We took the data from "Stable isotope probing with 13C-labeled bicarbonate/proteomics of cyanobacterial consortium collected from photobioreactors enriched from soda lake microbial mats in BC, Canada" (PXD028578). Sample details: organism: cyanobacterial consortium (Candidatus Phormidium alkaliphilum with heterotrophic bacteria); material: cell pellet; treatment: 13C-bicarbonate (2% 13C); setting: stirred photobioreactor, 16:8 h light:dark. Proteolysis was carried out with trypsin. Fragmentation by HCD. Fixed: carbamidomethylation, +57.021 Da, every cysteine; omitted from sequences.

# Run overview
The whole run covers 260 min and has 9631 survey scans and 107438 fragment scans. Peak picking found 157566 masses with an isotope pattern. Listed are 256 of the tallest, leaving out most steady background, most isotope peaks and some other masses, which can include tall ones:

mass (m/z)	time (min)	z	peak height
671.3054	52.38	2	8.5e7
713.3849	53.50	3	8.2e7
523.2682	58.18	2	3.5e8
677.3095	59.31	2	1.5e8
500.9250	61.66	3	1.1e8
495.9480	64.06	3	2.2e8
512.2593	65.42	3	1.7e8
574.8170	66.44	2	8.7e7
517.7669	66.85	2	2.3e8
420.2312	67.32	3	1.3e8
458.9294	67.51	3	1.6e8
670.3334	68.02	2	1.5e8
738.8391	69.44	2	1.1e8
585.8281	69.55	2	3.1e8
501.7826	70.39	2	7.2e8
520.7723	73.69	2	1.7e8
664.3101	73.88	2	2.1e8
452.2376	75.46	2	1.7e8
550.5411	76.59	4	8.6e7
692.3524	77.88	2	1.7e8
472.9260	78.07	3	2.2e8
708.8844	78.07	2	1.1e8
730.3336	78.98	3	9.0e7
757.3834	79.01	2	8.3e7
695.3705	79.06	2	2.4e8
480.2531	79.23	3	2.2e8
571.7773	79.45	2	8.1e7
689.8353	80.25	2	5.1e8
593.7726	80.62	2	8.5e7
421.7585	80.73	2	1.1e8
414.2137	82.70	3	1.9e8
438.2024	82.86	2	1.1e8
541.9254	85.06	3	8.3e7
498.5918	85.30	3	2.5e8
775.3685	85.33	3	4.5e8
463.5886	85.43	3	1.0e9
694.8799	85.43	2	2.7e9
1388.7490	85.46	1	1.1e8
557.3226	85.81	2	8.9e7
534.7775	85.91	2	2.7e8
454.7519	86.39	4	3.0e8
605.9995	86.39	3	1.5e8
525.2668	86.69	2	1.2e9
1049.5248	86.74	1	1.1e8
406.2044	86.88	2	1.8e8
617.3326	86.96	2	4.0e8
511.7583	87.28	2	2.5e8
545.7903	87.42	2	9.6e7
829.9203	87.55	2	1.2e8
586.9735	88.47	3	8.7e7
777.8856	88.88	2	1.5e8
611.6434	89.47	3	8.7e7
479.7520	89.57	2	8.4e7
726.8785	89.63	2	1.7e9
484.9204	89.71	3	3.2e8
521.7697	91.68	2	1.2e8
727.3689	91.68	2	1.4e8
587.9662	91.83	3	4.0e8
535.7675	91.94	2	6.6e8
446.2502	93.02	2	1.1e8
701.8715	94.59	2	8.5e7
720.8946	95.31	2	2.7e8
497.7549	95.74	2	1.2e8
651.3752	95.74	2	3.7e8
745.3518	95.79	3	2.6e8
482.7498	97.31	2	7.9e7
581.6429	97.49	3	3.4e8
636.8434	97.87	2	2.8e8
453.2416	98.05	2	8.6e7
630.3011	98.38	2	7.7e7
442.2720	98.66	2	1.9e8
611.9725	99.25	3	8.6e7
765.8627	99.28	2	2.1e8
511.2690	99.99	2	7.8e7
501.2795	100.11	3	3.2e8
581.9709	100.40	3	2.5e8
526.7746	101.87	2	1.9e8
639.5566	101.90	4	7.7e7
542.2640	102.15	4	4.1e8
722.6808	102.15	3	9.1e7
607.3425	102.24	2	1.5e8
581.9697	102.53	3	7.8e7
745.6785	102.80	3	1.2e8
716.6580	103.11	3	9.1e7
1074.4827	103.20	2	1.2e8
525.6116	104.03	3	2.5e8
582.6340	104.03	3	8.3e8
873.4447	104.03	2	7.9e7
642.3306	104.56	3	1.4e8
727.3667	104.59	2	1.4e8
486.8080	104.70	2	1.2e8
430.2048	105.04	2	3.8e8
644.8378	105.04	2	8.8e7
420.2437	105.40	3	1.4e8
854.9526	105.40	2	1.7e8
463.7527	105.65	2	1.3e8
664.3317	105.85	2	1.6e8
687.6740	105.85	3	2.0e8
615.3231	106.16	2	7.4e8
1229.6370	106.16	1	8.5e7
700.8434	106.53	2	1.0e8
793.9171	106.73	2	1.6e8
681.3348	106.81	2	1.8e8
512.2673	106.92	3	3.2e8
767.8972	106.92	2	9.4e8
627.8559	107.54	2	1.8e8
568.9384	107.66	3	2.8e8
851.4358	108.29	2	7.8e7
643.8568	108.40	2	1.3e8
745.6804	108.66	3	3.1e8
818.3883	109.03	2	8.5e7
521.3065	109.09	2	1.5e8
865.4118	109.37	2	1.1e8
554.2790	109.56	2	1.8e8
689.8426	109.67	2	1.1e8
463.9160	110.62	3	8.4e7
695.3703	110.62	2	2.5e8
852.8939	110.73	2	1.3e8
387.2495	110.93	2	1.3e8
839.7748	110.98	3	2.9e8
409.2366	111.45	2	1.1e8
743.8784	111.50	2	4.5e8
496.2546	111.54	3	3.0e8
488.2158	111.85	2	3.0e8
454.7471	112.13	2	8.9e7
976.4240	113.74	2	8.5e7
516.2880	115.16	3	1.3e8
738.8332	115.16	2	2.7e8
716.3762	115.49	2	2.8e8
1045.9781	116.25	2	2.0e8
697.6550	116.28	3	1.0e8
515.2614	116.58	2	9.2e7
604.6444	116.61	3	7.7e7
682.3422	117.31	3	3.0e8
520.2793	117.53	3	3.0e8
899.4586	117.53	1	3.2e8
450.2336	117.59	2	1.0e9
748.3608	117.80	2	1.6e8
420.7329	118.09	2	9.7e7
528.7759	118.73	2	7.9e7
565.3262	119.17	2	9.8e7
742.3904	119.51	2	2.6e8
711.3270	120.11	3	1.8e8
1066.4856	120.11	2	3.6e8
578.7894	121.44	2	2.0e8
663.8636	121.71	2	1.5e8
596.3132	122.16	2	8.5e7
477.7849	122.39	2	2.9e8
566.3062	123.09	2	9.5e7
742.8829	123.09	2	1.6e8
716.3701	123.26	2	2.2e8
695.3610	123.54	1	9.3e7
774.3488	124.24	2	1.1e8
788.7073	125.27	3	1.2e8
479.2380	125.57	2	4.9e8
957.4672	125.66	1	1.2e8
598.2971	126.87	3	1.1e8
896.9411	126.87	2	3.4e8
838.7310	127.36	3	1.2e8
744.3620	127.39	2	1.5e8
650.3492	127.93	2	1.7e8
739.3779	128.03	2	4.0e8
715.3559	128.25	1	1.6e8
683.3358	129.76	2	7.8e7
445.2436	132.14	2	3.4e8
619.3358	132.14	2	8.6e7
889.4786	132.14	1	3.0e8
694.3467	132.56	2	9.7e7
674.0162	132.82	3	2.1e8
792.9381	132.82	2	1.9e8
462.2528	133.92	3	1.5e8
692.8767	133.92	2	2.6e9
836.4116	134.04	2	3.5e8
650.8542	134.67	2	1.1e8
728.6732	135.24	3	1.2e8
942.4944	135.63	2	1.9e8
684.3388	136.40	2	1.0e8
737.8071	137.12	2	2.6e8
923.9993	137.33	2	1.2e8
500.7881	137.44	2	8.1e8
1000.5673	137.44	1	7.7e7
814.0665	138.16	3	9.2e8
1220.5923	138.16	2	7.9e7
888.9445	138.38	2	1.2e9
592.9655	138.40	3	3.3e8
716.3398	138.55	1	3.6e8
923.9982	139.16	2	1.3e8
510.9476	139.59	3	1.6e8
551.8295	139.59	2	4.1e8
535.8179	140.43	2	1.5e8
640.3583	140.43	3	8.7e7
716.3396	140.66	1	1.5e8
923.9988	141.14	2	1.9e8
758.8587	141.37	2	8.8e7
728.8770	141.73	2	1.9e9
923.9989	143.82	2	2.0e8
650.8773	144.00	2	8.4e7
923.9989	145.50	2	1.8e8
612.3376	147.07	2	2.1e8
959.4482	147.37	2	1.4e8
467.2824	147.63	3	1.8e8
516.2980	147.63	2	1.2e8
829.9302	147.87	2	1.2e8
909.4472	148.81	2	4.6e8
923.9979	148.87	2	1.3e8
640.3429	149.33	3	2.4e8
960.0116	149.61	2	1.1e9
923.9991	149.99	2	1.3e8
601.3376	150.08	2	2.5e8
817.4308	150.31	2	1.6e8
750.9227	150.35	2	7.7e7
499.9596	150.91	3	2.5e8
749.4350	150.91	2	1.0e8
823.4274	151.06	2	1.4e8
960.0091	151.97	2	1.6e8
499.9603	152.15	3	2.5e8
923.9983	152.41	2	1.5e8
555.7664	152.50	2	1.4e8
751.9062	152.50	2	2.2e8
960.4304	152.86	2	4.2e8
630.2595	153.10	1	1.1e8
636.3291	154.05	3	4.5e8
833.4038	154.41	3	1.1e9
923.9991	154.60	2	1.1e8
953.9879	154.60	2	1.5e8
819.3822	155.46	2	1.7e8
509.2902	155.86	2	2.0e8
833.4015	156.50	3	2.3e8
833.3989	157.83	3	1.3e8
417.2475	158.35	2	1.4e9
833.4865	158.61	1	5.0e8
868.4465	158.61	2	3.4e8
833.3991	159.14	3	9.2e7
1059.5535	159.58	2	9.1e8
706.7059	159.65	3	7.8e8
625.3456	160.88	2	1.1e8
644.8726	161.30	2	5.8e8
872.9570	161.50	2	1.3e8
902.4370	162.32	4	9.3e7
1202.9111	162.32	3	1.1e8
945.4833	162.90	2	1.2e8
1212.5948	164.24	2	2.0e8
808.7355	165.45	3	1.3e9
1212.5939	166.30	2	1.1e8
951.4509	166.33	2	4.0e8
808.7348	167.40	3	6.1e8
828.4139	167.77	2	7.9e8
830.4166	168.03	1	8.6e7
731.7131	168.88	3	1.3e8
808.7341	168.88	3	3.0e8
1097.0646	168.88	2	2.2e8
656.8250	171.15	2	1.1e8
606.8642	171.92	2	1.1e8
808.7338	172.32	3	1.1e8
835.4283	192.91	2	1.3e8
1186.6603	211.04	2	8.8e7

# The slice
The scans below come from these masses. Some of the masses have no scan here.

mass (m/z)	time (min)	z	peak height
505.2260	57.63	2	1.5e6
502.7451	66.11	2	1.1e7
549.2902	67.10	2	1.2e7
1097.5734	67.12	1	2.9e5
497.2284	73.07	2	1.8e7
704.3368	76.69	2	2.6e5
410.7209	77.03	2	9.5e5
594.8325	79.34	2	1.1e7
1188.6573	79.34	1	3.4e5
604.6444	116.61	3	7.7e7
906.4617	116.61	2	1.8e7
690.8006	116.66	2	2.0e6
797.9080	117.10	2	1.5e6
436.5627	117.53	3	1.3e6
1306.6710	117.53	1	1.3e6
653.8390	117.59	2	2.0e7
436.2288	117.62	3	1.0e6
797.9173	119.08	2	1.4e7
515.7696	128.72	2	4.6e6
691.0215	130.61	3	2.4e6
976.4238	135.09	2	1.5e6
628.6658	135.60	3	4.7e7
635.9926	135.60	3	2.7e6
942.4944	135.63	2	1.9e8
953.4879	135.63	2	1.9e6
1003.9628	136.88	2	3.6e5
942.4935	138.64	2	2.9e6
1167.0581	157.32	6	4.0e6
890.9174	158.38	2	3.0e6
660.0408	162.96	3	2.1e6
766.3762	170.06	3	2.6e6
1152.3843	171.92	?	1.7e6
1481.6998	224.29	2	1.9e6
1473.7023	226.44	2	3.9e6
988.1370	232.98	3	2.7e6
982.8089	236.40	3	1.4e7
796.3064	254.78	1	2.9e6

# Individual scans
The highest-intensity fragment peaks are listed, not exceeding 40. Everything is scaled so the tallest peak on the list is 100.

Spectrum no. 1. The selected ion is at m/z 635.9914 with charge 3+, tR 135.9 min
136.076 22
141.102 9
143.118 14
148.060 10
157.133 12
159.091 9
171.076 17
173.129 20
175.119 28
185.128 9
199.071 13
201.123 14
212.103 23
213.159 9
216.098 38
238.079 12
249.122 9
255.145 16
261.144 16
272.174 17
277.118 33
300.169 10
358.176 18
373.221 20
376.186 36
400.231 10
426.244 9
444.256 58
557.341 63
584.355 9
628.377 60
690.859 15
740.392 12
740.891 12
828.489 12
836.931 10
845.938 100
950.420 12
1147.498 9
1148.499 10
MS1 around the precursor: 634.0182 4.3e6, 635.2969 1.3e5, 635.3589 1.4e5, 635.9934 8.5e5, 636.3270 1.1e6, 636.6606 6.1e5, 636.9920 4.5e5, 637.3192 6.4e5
What each peak is: 175.119 y1 +R, 272.174 y2 +P, 373.221 y3 +T, 444.256 y4 +A, 557.341 y5 +L, 628.377 y6 +A, 828.489 y8 +SL, 690.859 y13++, 740.392 y14++ +V, 845.938 y16++ +PN, 216.098 b2 +TN, 255.145 y2-NH3, 426.244 y4-H2O, 836.931 y16-H2O++, 199.071 b2-NH3, 1147.498 b11-H2O, 157.133 LA-CO internal, 173.129 LS-CO internal, 185.128 LA internal, 201.123 LS internal, 212.103 NP internal, 740.891 y14++ 13C, 1148.499 b11-H2O 13C
First choice: TNPNVNLSSESLALATPR and a sodium ion in place of a proton (+21.982 Da), position not fixed by the fragments
Certainty: 0.90

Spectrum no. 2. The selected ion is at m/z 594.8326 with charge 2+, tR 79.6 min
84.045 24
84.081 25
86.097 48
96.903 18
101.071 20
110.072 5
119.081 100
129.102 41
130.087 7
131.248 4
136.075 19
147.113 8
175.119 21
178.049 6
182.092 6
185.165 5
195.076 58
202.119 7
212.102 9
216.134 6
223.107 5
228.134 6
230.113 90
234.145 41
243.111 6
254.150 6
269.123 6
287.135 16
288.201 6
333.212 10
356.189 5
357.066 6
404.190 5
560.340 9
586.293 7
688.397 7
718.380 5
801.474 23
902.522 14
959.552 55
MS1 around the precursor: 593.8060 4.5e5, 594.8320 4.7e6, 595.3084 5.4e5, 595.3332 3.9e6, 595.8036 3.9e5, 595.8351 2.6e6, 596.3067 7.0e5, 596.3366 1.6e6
What each peak is: 147.113 y1 +K, 234.145 y2 +S, 333.212 y3 +V, 560.340 y5 +NI, 688.397 y6 +Q, 801.474 y7 +L, 902.522 y8 +T, 959.552 y9 +G, 230.113 b2 +TQ, 287.135 b3 +G, 129.102 y1-H2O, 130.087 y1-NH3, 216.134 y2-H2O, 212.102 b2-H2O, 269.123 b3-H2O, 202.119 a2, 228.134 NI internal, 243.111 QN internal, 84.045 immonium Q-NH3, 84.081 immonium K-NH3, 86.097 immonium L/I, 101.071 immonium Q
First choice: TQGTLQNIVSK
Certainty: 0.99

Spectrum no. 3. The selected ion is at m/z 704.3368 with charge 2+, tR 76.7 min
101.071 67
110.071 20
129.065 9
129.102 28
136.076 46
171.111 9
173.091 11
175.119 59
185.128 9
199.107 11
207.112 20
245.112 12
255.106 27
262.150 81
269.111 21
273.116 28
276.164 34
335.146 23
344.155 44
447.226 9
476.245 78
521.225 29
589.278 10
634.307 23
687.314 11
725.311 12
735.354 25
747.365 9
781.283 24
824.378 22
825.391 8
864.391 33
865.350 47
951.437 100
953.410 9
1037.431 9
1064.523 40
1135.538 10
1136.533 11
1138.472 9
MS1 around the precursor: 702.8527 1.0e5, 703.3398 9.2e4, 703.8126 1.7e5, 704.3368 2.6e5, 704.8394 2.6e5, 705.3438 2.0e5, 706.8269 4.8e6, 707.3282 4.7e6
What each peak is: 175.119 y1 +R, 262.150 y2 +S, 521.225 y5 +SGD, 634.307 y6 +L, 735.354 y7 +T, 864.391 y8 +E, 951.437 y9 +S, 1064.523 y10 +L, 1135.538 y11 +A, 273.116 b3 +GSQ, 344.155 b4 +A, 255.106 b3-H2O, 185.128 AL internal, 1136.533 y11 13C
First choice: GSQALSETLSGDSR
Certainty: 0.99

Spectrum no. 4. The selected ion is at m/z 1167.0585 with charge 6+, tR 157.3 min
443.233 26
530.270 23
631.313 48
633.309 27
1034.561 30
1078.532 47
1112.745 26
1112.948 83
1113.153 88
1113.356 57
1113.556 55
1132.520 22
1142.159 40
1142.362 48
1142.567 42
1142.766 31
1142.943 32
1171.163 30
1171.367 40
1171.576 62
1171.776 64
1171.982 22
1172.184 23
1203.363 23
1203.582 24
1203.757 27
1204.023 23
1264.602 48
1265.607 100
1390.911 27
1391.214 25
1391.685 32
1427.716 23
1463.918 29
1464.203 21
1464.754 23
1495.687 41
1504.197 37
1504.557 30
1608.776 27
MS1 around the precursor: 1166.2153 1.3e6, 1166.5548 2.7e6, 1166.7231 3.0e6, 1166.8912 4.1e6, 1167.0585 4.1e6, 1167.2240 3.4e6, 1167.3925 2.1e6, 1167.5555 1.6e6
What each peak is: -
First choice: not identified

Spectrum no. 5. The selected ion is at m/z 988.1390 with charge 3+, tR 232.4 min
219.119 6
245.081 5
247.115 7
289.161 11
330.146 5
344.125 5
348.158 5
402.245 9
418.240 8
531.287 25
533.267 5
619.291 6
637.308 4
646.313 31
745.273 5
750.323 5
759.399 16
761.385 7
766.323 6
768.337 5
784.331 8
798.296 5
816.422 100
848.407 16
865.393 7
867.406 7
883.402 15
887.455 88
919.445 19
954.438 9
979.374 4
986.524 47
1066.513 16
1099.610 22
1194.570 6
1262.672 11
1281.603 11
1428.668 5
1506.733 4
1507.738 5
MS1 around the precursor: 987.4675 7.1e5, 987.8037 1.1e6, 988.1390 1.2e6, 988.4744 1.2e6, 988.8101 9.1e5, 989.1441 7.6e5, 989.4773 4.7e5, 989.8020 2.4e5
What each peak is: 418.240 y4, 533.267 y5 +D, 848.407 y8 +SDL, 919.445 y9 +A, 1066.513 y10 +F, 1194.570 y11 +Q, 1281.603 y12 +S, 1428.668 y13 +F
First choice: M(+15.99)KLELAQFDELEAFSQFASDLDAATR
Certainty: 0.90

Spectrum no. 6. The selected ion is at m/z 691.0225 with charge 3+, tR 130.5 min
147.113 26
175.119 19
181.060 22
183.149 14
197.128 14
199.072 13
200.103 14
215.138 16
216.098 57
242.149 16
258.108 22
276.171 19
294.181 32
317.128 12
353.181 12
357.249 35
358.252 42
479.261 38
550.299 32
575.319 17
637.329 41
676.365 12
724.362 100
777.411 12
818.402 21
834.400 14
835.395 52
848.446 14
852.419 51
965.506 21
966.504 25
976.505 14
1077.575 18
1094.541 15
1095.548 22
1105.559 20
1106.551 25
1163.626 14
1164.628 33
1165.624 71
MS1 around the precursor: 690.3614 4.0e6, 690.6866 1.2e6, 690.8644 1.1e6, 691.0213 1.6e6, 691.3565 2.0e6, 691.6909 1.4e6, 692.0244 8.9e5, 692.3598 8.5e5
What each peak is: 147.113 y1 +K, 294.181 y2 +F, 479.261 y4 +GQ, 550.299 y5 +A, 637.329 y6 +S, 724.362 y7 +S, 852.419 y8 +Q, 965.506 y9 +L, 1094.541 y10 +E, 276.171 b2 +FK, 575.319 b5 +DAL, 676.365 b6 +T, 777.411 b7 +T, 848.446 b8 +A, 976.505 b9 +Q, 1105.559 b10 +E, 835.395 y8-NH3, 197.128 LT-H2O internal, 200.103 AQ internal, 215.138 LT internal, 216.098 QS internal, 242.149 LQ internal, 258.108 QE internal, 966.504 y9 13C, 1095.548 y10 13C
First choice: FKDALTTAQELQSSAGQFK with an M+1 precursor
Certainty: 0.99

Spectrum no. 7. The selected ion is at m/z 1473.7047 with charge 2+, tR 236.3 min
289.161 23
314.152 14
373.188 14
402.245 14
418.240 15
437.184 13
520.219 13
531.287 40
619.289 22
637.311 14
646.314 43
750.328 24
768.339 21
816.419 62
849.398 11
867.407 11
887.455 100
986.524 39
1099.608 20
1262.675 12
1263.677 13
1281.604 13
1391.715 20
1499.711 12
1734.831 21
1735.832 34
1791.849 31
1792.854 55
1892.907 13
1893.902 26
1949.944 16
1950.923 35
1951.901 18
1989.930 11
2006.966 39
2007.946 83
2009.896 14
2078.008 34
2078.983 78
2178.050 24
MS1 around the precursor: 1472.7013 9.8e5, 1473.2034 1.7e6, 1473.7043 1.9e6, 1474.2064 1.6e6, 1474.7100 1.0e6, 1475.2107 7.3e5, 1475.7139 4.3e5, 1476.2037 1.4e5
What each peak is: 418.240 y4, 1281.604 y12, 1499.711 y14 +AF, 1734.831 b15-H2O, 1735.832 b15-NH3
First choice: MKLELAQFDELEAFSQFASDLDAATR
Certainty: 0.60

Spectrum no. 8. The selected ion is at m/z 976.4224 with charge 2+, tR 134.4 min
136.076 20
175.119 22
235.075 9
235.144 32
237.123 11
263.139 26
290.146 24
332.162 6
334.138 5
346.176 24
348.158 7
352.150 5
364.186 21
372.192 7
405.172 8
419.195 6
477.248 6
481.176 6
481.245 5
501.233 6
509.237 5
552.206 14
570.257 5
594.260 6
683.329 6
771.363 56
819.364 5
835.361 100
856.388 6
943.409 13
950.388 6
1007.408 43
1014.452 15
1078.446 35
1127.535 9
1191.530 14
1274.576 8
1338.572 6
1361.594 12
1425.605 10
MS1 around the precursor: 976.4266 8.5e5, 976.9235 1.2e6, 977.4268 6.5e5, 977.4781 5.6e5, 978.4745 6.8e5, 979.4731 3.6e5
What each peak is: -
First choice: unassigned

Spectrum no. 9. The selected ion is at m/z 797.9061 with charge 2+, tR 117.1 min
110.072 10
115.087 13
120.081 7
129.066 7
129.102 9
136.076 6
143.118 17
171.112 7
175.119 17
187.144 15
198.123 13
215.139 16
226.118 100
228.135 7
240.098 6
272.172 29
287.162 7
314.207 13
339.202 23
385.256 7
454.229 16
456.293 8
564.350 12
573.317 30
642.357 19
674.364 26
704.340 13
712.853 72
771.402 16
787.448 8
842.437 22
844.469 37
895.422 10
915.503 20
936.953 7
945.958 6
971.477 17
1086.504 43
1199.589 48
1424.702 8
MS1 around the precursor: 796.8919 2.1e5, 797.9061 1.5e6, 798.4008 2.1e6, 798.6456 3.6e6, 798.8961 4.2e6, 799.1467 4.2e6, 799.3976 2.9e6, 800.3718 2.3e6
What each peak is: 175.119 y1 +R, 272.172 y2 +P, 385.256 y3 +L, 456.293 y4 +A, 642.357 y6 +GE, 771.402 y7 +E, 842.437 y8 +A, 971.477 y9 +E, 1086.504 y10 +D, 1199.589 y11 +I, 1424.702 y13 +PQ, 712.853 y13++, 171.112 b2 +AV, 704.340 y13-NH3++, 143.118 a2, 198.123 PQ-CO internal, 226.118 PQ internal, 339.202 PQI internal, 454.229 PQID internal
First choice: AVPQIDEAEGEALPR
Certainty: 0.99

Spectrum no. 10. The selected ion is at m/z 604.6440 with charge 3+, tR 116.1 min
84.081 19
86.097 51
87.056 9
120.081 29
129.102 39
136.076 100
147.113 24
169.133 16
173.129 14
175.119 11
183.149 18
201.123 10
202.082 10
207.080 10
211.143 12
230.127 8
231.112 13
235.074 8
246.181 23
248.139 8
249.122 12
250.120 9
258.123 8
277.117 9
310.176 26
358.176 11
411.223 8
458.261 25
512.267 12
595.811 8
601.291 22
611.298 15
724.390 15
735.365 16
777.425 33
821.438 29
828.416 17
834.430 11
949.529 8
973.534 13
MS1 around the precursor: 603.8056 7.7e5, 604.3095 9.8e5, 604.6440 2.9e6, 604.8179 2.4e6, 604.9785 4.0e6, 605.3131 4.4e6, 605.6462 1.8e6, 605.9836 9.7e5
What each peak is: 147.113 y1 +K, 310.176 y2 +Y, 611.298 y5 +VSD, 724.390 y6 +L, 821.438 y7 +P, 411.223 y7++, 601.291 b7, 828.416 b9 +LN, 129.102 y1-H2O, 183.149 PL-CO internal, 202.082 SGG internal, 211.143 PL internal, 512.267 PLVSD internal, 84.081 immonium K-NH3, 86.097 immonium L/I, 87.056 immonium N, 136.076 immonium Y
First choice: KSGGVGDLNYPLVSDYK
Certainty: 0.90

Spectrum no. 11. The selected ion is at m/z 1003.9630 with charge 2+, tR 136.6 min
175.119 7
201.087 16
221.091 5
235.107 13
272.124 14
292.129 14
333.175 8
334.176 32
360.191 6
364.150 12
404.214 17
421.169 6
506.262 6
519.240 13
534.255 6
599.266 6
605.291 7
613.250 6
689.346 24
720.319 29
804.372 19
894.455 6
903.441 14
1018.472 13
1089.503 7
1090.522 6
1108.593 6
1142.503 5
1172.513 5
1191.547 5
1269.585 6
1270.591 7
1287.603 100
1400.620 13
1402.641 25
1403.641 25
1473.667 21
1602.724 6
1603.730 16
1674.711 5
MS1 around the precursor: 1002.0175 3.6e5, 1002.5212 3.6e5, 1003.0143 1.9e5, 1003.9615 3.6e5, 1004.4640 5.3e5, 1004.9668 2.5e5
What each peak is: 333.175 y3 +ADK, 404.214 y4 +A, 519.240 y5 +D, 689.346 y7 +GL, 804.372 y8 +D, 903.441 y9 +V, 1018.472 y10 +D, 1089.503 y11 +A, 1287.603 y13 +PT, 1402.641 y14 +D, 1473.667 y15 +A, 1602.724 y16 +E, 334.176 b3 +LGY, 534.255 b5 +AE, 605.291 b6 +A, 720.319 b7 +D, 1269.585 y13-H2O, 506.262 a5, 201.087 AE internal, 221.091 GY internal, 235.107 YA internal, 272.124 AEA internal, 292.129 GYA internal, 364.150 YAE internal, 421.169 GYAE internal, 599.266 PTADVD internal, 1270.591 y13-H2O 13C, 1403.641 y14 13C
First choice: LGYAEADPTADVDGLDAADK
Certainty: 0.99

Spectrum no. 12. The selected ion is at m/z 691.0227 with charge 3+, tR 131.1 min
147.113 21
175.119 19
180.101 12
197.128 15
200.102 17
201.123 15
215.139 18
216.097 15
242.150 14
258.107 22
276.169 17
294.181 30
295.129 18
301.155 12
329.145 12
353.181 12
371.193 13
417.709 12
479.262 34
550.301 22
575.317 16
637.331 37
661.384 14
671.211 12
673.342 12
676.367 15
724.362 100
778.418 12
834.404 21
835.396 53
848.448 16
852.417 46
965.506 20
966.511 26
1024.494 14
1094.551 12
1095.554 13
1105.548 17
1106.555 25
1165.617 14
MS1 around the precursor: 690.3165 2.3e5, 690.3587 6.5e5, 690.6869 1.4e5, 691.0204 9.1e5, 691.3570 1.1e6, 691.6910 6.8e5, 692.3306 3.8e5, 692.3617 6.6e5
What each peak is: 147.113 y1 +K, 294.181 y2 +F, 479.262 y4 +GQ, 550.301 y5 +A, 637.331 y6 +S, 724.362 y7 +S, 852.417 y8 +Q, 965.506 y9 +L, 1094.551 y10 +E, 276.169 b2 +FK, 575.317 b5 +DAL, 676.367 b6 +T, 848.448 b8 +TA, 1105.548 b10 +QE, 834.404 y8-H2O, 835.396 y8-NH3, 417.709 y8-H2O++, 197.128 LT-H2O internal, 200.102 AQ internal, 215.139 LT internal, 216.097 QS internal, 242.150 LQ internal, 258.107 QE internal, 329.145 AQE internal, 353.181 QEL-H2O internal, 371.193 QEL internal, 966.511 y9 13C, 1095.554 y10 13C, 1106.555 b10 13C
First choice: FKDALTTAQELQSSAGQFK with an M+1 precursor
Certainty: 0.99

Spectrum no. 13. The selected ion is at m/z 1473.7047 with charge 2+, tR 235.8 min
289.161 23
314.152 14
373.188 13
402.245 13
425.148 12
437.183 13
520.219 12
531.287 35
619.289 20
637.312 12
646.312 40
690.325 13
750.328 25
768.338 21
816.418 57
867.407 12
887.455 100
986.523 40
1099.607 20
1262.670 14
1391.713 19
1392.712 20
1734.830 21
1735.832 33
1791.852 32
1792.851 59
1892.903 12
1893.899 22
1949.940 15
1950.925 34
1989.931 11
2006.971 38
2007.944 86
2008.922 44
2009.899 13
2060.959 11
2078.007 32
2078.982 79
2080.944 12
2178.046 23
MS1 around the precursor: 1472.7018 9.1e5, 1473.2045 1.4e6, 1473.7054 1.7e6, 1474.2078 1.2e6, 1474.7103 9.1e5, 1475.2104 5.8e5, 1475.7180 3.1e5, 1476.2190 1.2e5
What each peak is: 1734.830 b15-H2O, 1735.832 b15-NH3
First choice: MKLELAQFDELEAFSQFASDLDAATR
Certainty: 0.60

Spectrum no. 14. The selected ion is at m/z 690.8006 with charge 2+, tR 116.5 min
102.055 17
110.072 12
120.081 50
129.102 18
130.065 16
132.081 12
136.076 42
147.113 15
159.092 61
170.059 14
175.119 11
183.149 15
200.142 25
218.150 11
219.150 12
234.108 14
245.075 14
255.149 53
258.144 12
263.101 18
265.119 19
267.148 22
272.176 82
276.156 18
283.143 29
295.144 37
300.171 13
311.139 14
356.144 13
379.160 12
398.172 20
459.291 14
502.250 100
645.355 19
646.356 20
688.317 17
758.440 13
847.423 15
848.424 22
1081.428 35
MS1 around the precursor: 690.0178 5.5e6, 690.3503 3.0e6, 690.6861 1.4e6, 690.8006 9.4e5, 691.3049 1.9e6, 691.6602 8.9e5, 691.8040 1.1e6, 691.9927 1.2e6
What each peak is: 147.113 y1 +K, 276.156 y2 +E, 502.250 y4 +PE, 688.317 y6 +AD, 1081.428 y9 +DDY, 300.171 b2 +WL, 129.102 y1-H2O, 258.144 y2-H2O, 272.176 a2, 356.144 PEE internal, 102.055 immonium E, 136.076 immonium Y, 159.092 immonium W
First choice: WLDDYADPEEK
Certainty: 0.99

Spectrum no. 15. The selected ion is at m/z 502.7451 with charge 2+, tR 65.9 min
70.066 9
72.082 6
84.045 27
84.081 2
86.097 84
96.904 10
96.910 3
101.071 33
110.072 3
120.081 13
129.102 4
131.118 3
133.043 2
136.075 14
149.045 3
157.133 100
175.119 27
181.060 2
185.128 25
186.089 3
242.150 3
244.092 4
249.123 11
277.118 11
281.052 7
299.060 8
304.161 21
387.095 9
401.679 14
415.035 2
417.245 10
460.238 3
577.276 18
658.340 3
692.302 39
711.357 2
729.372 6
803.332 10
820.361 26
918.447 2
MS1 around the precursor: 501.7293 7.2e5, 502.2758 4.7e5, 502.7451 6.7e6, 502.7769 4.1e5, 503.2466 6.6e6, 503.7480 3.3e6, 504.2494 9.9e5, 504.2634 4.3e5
What each peak is: 175.119 y1 +R, 304.161 y2 +E, 417.245 y3 +I, 577.276 y4 +C, 692.302 y5 +D, 820.361 y6 +Q, 185.128 b2 +AL, 803.332 y6-NH3, 401.679 y6-H2O++, 157.133 a2, 242.150 LQ internal, 244.092 QD internal, 84.045 immonium E-H2O, 86.097 immonium L/I, 101.071 immonium Q, 133.043 immonium C(cam)
First choice: ALQDCIER
Certainty: 0.99

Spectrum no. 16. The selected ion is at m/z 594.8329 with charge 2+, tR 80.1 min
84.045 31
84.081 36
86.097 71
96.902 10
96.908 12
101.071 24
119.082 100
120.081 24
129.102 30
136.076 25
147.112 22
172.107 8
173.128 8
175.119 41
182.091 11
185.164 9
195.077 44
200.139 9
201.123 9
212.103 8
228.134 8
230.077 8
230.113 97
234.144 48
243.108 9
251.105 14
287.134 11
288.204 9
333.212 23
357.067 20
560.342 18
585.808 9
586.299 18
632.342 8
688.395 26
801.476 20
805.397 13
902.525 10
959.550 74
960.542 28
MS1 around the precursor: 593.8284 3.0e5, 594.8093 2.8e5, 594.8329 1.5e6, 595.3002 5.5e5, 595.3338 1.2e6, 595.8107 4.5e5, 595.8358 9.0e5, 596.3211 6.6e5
The same precursor as scan 2. Shared peaks include scan 2's y1, y2, y3, y5, y6, y7, y8 and y9.
What each peak is: 147.112 y1 +K, 234.144 y2 +S, 333.212 y3 +V, 560.342 y5 +NI, 688.395 y6 +Q, 801.476 y7 +L, 902.525 y8 +T, 959.550 y9 +G, 230.113 b2 +TQ, 287.134 b3 +G, 129.102 y1-H2O, 212.103 b2-H2O, 200.139 NI-CO internal, 228.134 NI internal, 243.108 QN internal, 84.045 immonium Q-NH3, 84.081 immonium K-NH3, 86.097 immonium L/I, 101.071 immonium Q
First choice: TQGTLQNIVSK
Certainty: 0.99

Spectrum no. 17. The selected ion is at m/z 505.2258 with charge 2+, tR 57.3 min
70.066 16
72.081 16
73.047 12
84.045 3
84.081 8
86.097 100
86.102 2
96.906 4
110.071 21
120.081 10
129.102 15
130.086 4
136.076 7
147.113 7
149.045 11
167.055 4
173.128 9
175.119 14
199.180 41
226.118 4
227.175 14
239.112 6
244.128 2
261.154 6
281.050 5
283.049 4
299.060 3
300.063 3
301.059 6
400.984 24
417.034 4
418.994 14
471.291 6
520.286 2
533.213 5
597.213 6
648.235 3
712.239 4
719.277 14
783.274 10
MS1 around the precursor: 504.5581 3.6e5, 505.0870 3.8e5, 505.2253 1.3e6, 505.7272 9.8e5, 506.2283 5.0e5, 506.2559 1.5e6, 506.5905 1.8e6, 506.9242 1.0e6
What each peak is: 175.119 y1 +R, 597.213 y4 +CM(+15.99)D, 712.239 y5 +D, 783.274 y6 +A, 227.175 b2 +IL, 533.213 y4-CH4SO, 648.235 y5-CH4SO, 719.277 y6-CH4SO, 199.180 a2, 86.097 immonium L/I
First choice: ILADCM(+15.99)DR
Certainty: 0.99

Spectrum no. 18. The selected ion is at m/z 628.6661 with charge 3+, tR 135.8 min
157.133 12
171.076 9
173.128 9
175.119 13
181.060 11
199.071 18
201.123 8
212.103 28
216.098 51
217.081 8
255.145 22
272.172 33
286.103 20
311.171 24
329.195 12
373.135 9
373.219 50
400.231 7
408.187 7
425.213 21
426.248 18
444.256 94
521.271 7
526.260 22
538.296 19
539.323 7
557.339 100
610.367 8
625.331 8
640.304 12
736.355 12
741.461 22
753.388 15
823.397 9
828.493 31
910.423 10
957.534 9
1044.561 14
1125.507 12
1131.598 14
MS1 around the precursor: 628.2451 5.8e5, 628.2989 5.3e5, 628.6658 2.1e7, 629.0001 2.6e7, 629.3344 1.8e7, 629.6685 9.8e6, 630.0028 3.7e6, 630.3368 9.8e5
Relative to scan 1, this peptide measures about 21.98 Da lighter. The peaks in common include that scan's b2, y1, y2, y3, y4, y5 and y8.
What each peak is: 175.119 y1 +R, 272.172 y2 +P, 373.219 y3 +T, 444.256 y4 +A, 557.339 y5 +L, 741.461 y7 +LA, 828.493 y8 +S, 957.534 y9 +E, 1044.561 y10 +S, 1131.598 y11 +S, 216.098 b2 +TN, 526.260 b5 +PNV, 640.304 b6 +N, 753.388 b7 +L, 255.145 y2-NH3, 426.248 y4-H2O, 610.367 y6-H2O, 199.071 b2-NH3, 736.355 b7-NH3, 823.397 b8-NH3, 910.423 b9-NH3, 1125.507 b11-H2O, 173.128 LS-CO internal, 201.123 LS internal, 212.103 NP internal, 217.081 SE internal, 311.171 PNV internal, 425.213 NPNV internal, 538.296 PNVNL internal, 625.331 PNVNLS internal
First choice: TNPNVNLSSESLALATPR
Certainty: 0.99

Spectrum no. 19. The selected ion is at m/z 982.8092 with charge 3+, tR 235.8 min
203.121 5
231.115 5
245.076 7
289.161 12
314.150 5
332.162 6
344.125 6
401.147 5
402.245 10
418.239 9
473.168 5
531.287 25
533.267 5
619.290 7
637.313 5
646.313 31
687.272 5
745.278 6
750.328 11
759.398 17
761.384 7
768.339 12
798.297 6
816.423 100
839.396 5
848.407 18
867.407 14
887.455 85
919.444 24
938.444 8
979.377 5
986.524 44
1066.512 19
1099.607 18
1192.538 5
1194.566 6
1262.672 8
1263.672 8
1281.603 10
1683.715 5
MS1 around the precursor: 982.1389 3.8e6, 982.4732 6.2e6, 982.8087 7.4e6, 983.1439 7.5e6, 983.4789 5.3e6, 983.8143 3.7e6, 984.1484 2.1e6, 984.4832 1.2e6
Compared with scan 5, this peptide measures about 15.99 Da lighter. Shared peaks include scan 5's y4, y5, y8, y9, y10, y11 and y12.
What each peak is: 418.239 y4, 533.267 y5 +D, 848.407 y8 +SDL, 919.444 y9 +A, 1066.512 y10 +F, 1194.566 y11 +Q, 1281.603 y12 +S
First choice: MKLELAQFDELEAFSQFASDLDAATR
Certainty: 0.90

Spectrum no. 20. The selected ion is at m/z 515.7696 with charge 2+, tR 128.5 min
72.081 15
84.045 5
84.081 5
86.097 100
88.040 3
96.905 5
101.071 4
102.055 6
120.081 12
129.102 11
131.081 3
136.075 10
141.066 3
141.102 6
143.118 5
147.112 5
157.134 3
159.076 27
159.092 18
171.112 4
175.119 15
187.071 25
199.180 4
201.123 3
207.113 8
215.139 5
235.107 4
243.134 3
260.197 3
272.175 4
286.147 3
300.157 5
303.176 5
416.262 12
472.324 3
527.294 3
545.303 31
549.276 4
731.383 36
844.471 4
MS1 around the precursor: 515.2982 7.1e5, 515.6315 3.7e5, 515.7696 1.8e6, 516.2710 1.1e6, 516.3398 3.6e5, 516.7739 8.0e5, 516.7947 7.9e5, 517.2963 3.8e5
What each peak is: -
First choice: unidentified

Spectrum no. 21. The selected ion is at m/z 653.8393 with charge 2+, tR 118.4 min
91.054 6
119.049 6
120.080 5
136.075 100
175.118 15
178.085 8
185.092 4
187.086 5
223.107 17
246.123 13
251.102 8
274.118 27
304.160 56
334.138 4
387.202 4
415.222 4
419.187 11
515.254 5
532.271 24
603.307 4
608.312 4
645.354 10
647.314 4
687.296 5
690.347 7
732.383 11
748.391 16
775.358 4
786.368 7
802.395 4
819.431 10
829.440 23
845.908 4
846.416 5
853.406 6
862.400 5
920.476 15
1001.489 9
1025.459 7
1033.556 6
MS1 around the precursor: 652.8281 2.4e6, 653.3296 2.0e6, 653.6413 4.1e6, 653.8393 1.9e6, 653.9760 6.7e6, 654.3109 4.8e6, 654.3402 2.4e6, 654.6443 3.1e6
What each peak is: 175.118 y1 +R, 748.391 y7, 819.431 y8 +A, 920.476 y9 +T, 1033.556 y10 +L, 274.118 b2 +SW, 387.202 b3 +L, 802.395 y8-NH3, 246.123 a2
First choice: SWLTAGTLSNTR
Certainty: 0.90

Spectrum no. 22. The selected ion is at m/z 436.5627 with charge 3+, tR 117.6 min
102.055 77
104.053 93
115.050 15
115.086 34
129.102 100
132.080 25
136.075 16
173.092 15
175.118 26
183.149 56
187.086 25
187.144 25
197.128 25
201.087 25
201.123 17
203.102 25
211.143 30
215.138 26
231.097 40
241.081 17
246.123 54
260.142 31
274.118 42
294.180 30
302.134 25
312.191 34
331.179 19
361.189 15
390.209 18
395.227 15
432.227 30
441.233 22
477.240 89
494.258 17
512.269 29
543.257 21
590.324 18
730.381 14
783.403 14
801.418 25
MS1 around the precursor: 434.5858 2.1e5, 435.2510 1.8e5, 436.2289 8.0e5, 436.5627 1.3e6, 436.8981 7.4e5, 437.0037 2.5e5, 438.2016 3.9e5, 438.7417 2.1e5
What each peak is: 175.118 y1 +R, 390.209 y3 +NT, 477.240 y4 +S, 590.324 y5 +L, 274.118 b2 +SW, 730.381 y7-H2O, 801.418 y8-H2O, 246.123 a2
First choice: SWLTAGTLSNTR with an M+1 precursor
Certainty: 0.90

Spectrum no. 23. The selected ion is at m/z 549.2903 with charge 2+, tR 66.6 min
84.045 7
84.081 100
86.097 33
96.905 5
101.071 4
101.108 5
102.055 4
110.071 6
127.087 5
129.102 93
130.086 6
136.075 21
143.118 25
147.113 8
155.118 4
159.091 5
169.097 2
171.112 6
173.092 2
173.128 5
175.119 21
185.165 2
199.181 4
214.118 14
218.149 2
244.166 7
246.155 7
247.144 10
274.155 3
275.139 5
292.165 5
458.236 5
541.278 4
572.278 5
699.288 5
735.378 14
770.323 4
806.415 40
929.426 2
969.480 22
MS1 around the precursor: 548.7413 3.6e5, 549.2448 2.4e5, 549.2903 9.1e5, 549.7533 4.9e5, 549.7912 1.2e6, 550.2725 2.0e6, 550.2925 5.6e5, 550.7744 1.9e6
What each peak is: 175.119 y1 +R, 735.378 y6, 806.415 y7 +A, 969.480 y8 +Y, 292.165 b2 +KY, 275.139 b5++ +AGE, 274.155 b2-H2O, 101.108 a1, 84.045 immonium E-H2O, 84.081 immonium K-NH3, 86.097 immonium L/I, 102.055 immonium E, 136.075 immonium Y
First choice: KYAGENFLR
Certainty: 0.99

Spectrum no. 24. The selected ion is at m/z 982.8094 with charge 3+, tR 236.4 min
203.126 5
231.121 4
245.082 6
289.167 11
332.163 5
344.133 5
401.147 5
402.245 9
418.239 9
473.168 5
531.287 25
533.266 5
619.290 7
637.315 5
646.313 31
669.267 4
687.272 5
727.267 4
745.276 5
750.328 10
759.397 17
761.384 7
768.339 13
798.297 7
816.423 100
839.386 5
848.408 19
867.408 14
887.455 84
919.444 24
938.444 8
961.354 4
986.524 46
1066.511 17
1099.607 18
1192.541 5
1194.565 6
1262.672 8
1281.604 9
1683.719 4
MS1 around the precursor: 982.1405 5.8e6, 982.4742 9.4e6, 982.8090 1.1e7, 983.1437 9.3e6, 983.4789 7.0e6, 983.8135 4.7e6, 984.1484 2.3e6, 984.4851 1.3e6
Same precursor as scan 19. Shared peaks include scan 19's y4, y5, y8, y9, y10, y11 and y12.
What each peak is: 418.239 y4, 533.266 y5 +D, 761.384 y7 +DL, 848.408 y8 +S, 919.444 y9 +A, 1066.511 y10 +F, 1194.565 y11 +Q, 1281.604 y12 +S
First choice: MKLELAQFDELEAFSQFASDLDAATR
Certainty: 0.90

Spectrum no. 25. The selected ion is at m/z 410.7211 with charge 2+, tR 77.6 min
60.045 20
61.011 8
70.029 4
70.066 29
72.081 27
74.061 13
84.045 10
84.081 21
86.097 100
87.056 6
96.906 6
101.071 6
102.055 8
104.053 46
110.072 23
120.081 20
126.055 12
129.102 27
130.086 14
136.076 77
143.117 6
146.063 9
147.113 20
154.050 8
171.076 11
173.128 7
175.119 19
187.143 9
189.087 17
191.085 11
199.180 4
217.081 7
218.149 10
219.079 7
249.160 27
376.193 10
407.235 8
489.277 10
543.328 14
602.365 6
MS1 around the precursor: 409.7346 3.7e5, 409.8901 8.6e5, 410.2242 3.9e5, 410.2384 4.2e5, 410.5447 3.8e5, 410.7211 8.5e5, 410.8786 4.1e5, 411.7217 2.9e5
What each peak is: 175.119 y1 +R, 376.193 y3 +NS, 489.277 y4 +L, 602.365 y5 +L, 219.079 b2 +MS, 191.085 a2, 60.045 immonium S, 86.097 immonium L/I, 87.056 immonium N, 104.053 immonium M
First choice: MSLLNSR
Certainty: 0.95

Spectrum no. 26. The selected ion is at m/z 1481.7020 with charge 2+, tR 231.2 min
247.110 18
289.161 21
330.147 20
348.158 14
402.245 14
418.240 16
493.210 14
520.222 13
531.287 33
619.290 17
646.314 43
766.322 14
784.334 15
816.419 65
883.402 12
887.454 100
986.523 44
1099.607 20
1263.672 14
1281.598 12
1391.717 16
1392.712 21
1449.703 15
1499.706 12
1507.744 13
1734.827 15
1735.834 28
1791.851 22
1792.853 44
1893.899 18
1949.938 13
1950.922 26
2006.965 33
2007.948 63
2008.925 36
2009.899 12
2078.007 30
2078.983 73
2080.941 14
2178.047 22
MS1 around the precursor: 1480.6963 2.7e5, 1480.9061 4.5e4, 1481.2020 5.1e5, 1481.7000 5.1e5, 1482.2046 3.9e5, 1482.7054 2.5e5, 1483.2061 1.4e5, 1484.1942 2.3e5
What each peak is: 418.240 y4, 1281.598 y12, 1499.706 y14 +AF, 1449.703 p-CH4SO++
First choice: M(+15.99)KLELAQFDELEAFSQFASDLDAATR
Certainty: 0.60

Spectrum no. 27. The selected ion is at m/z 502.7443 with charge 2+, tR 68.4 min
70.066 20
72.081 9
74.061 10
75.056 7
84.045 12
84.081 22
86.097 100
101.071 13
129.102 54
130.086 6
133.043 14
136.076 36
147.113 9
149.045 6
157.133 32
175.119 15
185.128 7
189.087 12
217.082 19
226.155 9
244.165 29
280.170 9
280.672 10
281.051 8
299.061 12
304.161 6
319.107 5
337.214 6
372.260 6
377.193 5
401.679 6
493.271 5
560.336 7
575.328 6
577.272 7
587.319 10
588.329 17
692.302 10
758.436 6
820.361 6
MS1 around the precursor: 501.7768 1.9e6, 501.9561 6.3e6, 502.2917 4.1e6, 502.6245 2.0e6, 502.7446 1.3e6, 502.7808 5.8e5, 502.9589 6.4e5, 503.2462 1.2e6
Same precursor as scan 15, but 3 min later. Shared peaks include scan 15's b2, y1, y2, y4, y5 and y6.
What each peak is: 175.119 y1 +R, 304.161 y2 +E, 577.272 y4 +CI, 692.302 y5 +D, 820.361 y6 +Q, 185.128 b2 +AL, 401.679 y6-H2O++, 157.133 a2, 84.045 immonium E-H2O, 86.097 immonium L/I, 101.071 immonium Q, 133.043 immonium C(cam)
First choice: ALQDCIER
Certainty: 0.99

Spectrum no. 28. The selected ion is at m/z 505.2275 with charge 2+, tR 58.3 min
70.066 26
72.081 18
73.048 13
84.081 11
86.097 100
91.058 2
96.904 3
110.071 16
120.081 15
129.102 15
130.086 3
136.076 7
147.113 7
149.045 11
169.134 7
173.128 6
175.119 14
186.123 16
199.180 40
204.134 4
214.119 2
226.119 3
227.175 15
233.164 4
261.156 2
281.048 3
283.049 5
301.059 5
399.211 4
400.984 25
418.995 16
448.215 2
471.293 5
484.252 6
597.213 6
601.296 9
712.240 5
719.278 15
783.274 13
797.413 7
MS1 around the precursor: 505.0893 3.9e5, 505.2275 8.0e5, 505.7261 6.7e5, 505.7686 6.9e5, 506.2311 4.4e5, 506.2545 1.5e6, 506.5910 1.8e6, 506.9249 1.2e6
The same precursor as scan 17. The peaks in common include scan 17's b2, y1, y4, y5 and y6.
What each peak is: 175.119 y1 +R, 597.213 y4 +CM(+15.99)D, 712.240 y5 +D, 783.274 y6 +A, 227.175 b2 +IL, 719.278 y6-CH4SO, 199.180 a2, 86.097 immonium L/I
First choice: ILADCM(+15.99)DR
Certainty: 0.99

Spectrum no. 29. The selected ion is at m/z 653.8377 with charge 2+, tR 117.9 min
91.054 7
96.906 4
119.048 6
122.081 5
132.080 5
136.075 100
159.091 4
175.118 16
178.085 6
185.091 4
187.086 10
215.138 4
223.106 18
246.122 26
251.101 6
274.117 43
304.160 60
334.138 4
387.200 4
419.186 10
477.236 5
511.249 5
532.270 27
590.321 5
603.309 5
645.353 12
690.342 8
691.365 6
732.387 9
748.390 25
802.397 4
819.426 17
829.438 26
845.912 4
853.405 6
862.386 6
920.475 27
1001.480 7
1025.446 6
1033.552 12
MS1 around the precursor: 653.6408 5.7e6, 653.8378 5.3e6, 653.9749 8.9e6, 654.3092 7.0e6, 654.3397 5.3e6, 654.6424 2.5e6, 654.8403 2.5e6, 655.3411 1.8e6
Same precursor as scan 21. Shared peaks include that scan's b2, b3, y1, y7, y8, y9 and y10.
What each peak is: 175.118 y1 +R, 477.236 y4 +SNT, 590.321 y5 +L, 691.365 y6 +T, 748.390 y7 +G, 819.426 y8 +A, 920.475 y9 +T, 1033.552 y10 +L, 274.117 b2 +SW, 387.200 b3 +L, 802.397 y8-NH3, 246.122 a2, 159.091 immonium W
First choice: SWLTAGTLSNTR
Certainty: 0.90

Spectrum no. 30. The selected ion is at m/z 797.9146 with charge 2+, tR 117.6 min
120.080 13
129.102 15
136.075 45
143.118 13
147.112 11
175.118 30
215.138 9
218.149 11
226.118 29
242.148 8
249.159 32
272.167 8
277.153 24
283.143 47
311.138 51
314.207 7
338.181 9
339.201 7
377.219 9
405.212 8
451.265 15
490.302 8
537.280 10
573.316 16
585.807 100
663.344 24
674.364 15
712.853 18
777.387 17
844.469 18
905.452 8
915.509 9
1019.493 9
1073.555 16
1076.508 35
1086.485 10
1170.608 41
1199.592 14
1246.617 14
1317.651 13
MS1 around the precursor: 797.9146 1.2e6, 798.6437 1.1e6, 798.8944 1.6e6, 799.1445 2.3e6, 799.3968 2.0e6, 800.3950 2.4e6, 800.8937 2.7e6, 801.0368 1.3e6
The same precursor as scan 9. Recurring here: that scan's y1, y2, y10, y11 and y13++.
What each peak is: 175.118 y1 +R, 272.167 y2 +P, 1086.485 y10, 1199.592 y11 +I, 712.853 y13++ +PQ, 143.118 a2
First choice: AVPQIDEAEGEALPR
Certainty: 0.75
Could also be: YFIPPSSGGSGGGIVAK with an M+1 precursor - 0.15

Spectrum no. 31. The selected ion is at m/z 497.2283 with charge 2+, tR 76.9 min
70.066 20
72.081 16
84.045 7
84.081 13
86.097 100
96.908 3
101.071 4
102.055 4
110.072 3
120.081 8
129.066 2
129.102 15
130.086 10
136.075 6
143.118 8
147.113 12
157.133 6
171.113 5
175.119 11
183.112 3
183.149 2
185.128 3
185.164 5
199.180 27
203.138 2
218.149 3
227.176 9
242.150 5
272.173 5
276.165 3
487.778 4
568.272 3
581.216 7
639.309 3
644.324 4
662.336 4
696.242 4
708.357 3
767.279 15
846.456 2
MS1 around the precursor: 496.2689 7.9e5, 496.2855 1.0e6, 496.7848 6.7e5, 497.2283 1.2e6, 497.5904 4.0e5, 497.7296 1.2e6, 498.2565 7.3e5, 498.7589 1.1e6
Compared with scan 17, this peptide measures about 16.00 Da lighter. Recurring here: that scan's b2 and y1. Shifted by that mass: that scan's y4 to 581.216, y5 to 696.242, y6 to 767.279.
What each peak is: 175.119 y1 +R, 581.216 y4 +CMD, 696.242 y5 +D, 767.279 y6 +A, 227.176 b2 +IL, 199.180 a2, 157.133 LA-CO internal, 185.128 LA internal, 86.097 immonium L/I
First choice: ILADCMDR
Certainty: 0.98

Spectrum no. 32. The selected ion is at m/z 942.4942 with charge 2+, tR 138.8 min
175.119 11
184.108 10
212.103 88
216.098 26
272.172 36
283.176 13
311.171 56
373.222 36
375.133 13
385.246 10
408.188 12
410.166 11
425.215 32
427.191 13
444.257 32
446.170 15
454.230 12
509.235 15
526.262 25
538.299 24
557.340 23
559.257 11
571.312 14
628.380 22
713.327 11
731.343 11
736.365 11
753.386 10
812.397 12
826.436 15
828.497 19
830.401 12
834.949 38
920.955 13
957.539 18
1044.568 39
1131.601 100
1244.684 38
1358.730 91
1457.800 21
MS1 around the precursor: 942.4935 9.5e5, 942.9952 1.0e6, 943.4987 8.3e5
Same neutral mass as scan 18, in a different charge state, but 3 min later. Recurring here: scan 18's y2, y3, y4, y5, y8, y9, y10 and y11.
What each peak is: 175.119 y1 +R, 272.172 y2 +P, 373.222 y3 +T, 444.257 y4 +A, 557.340 y5 +L, 628.380 y6 +A, 828.497 y8 +SL, 957.539 y9 +E, 1044.568 y10 +S, 1131.601 y11 +S, 1244.684 y12 +L, 1358.730 y13 +N, 1457.800 y14 +V, 834.949 y16++ +PN, 216.098 b2 +TN, 427.191 b4 +PN, 526.262 b5 +V, 753.386 b7 +NL, 826.436 y16-NH3++, 410.166 b4-NH3, 509.235 b5-NH3, 736.365 b7-NH3, 184.108 NP-CO internal, 212.103 NP internal, 311.171 PNV internal, 385.246 SLAL internal, 425.215 NPNV internal, 538.299 PNVNL internal
First choice: TNPNVNLSSESLALATPR
Certainty: 0.99

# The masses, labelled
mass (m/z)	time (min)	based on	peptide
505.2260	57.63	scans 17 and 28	ILADCM(+15.99)DR
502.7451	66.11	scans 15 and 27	ALQDCIER
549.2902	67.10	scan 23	KYAGENFLR
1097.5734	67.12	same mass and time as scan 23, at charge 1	KYAGENFLR
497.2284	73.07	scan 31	ILADCMDR
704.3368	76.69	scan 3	GSQALSETLSGDSR
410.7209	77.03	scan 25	MSLLNSR
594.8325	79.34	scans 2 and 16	TQGTLQNIVSK
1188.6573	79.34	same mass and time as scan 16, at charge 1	TQGTLQNIVSK
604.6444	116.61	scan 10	KSGGVGDLNYPLVSDYK
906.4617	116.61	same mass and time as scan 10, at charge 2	KSGGVGDLNYPLVSDYK
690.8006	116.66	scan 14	WLDDYADPEEK
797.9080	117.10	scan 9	AVPQIDEAEGEALPR
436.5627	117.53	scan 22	SWLTAGTLSNTR with an M+1 precursor
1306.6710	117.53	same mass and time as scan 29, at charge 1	SWLTAGTLSNTR
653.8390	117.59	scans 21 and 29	SWLTAGTLSNTR
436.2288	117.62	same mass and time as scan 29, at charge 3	SWLTAGTLSNTR
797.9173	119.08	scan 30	AVPQIDEAEGEALPR (uncertain)
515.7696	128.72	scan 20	not assigned
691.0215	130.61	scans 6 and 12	FKDALTTAQELQSSAGQFK with an M+1 precursor
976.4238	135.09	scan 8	not assigned
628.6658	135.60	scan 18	TNPNVNLSSESLALATPR
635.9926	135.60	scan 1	TNPNVNLSSESLALATPR plus a sodium ion in place of a proton (+21.982 Da), site not determined
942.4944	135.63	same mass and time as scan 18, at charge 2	TNPNVNLSSESLALATPR
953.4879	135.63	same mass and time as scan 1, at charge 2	TNPNVNLSSESLALATPR and a sodium ion in place of a proton (+21.982 Da), position not fixed by the fragments
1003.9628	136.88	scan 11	LGYAEADPTADVDGLDAADK
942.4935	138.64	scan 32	TNPNVNLSSESLALATPR
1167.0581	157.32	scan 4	not assigned
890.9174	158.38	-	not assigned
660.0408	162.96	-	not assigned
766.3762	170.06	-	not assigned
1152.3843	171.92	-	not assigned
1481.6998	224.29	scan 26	M(+15.99)KLELAQFDELEAFSQFASDLDAATR (uncertain)
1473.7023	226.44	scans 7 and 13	MKLELAQFDELEAFSQFASDLDAATR (uncertain)
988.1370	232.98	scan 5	M(+15.99)KLELAQFDELEAFSQFASDLDAATR
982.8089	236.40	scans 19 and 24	MKLELAQFDELEAFSQFASDLDAATR
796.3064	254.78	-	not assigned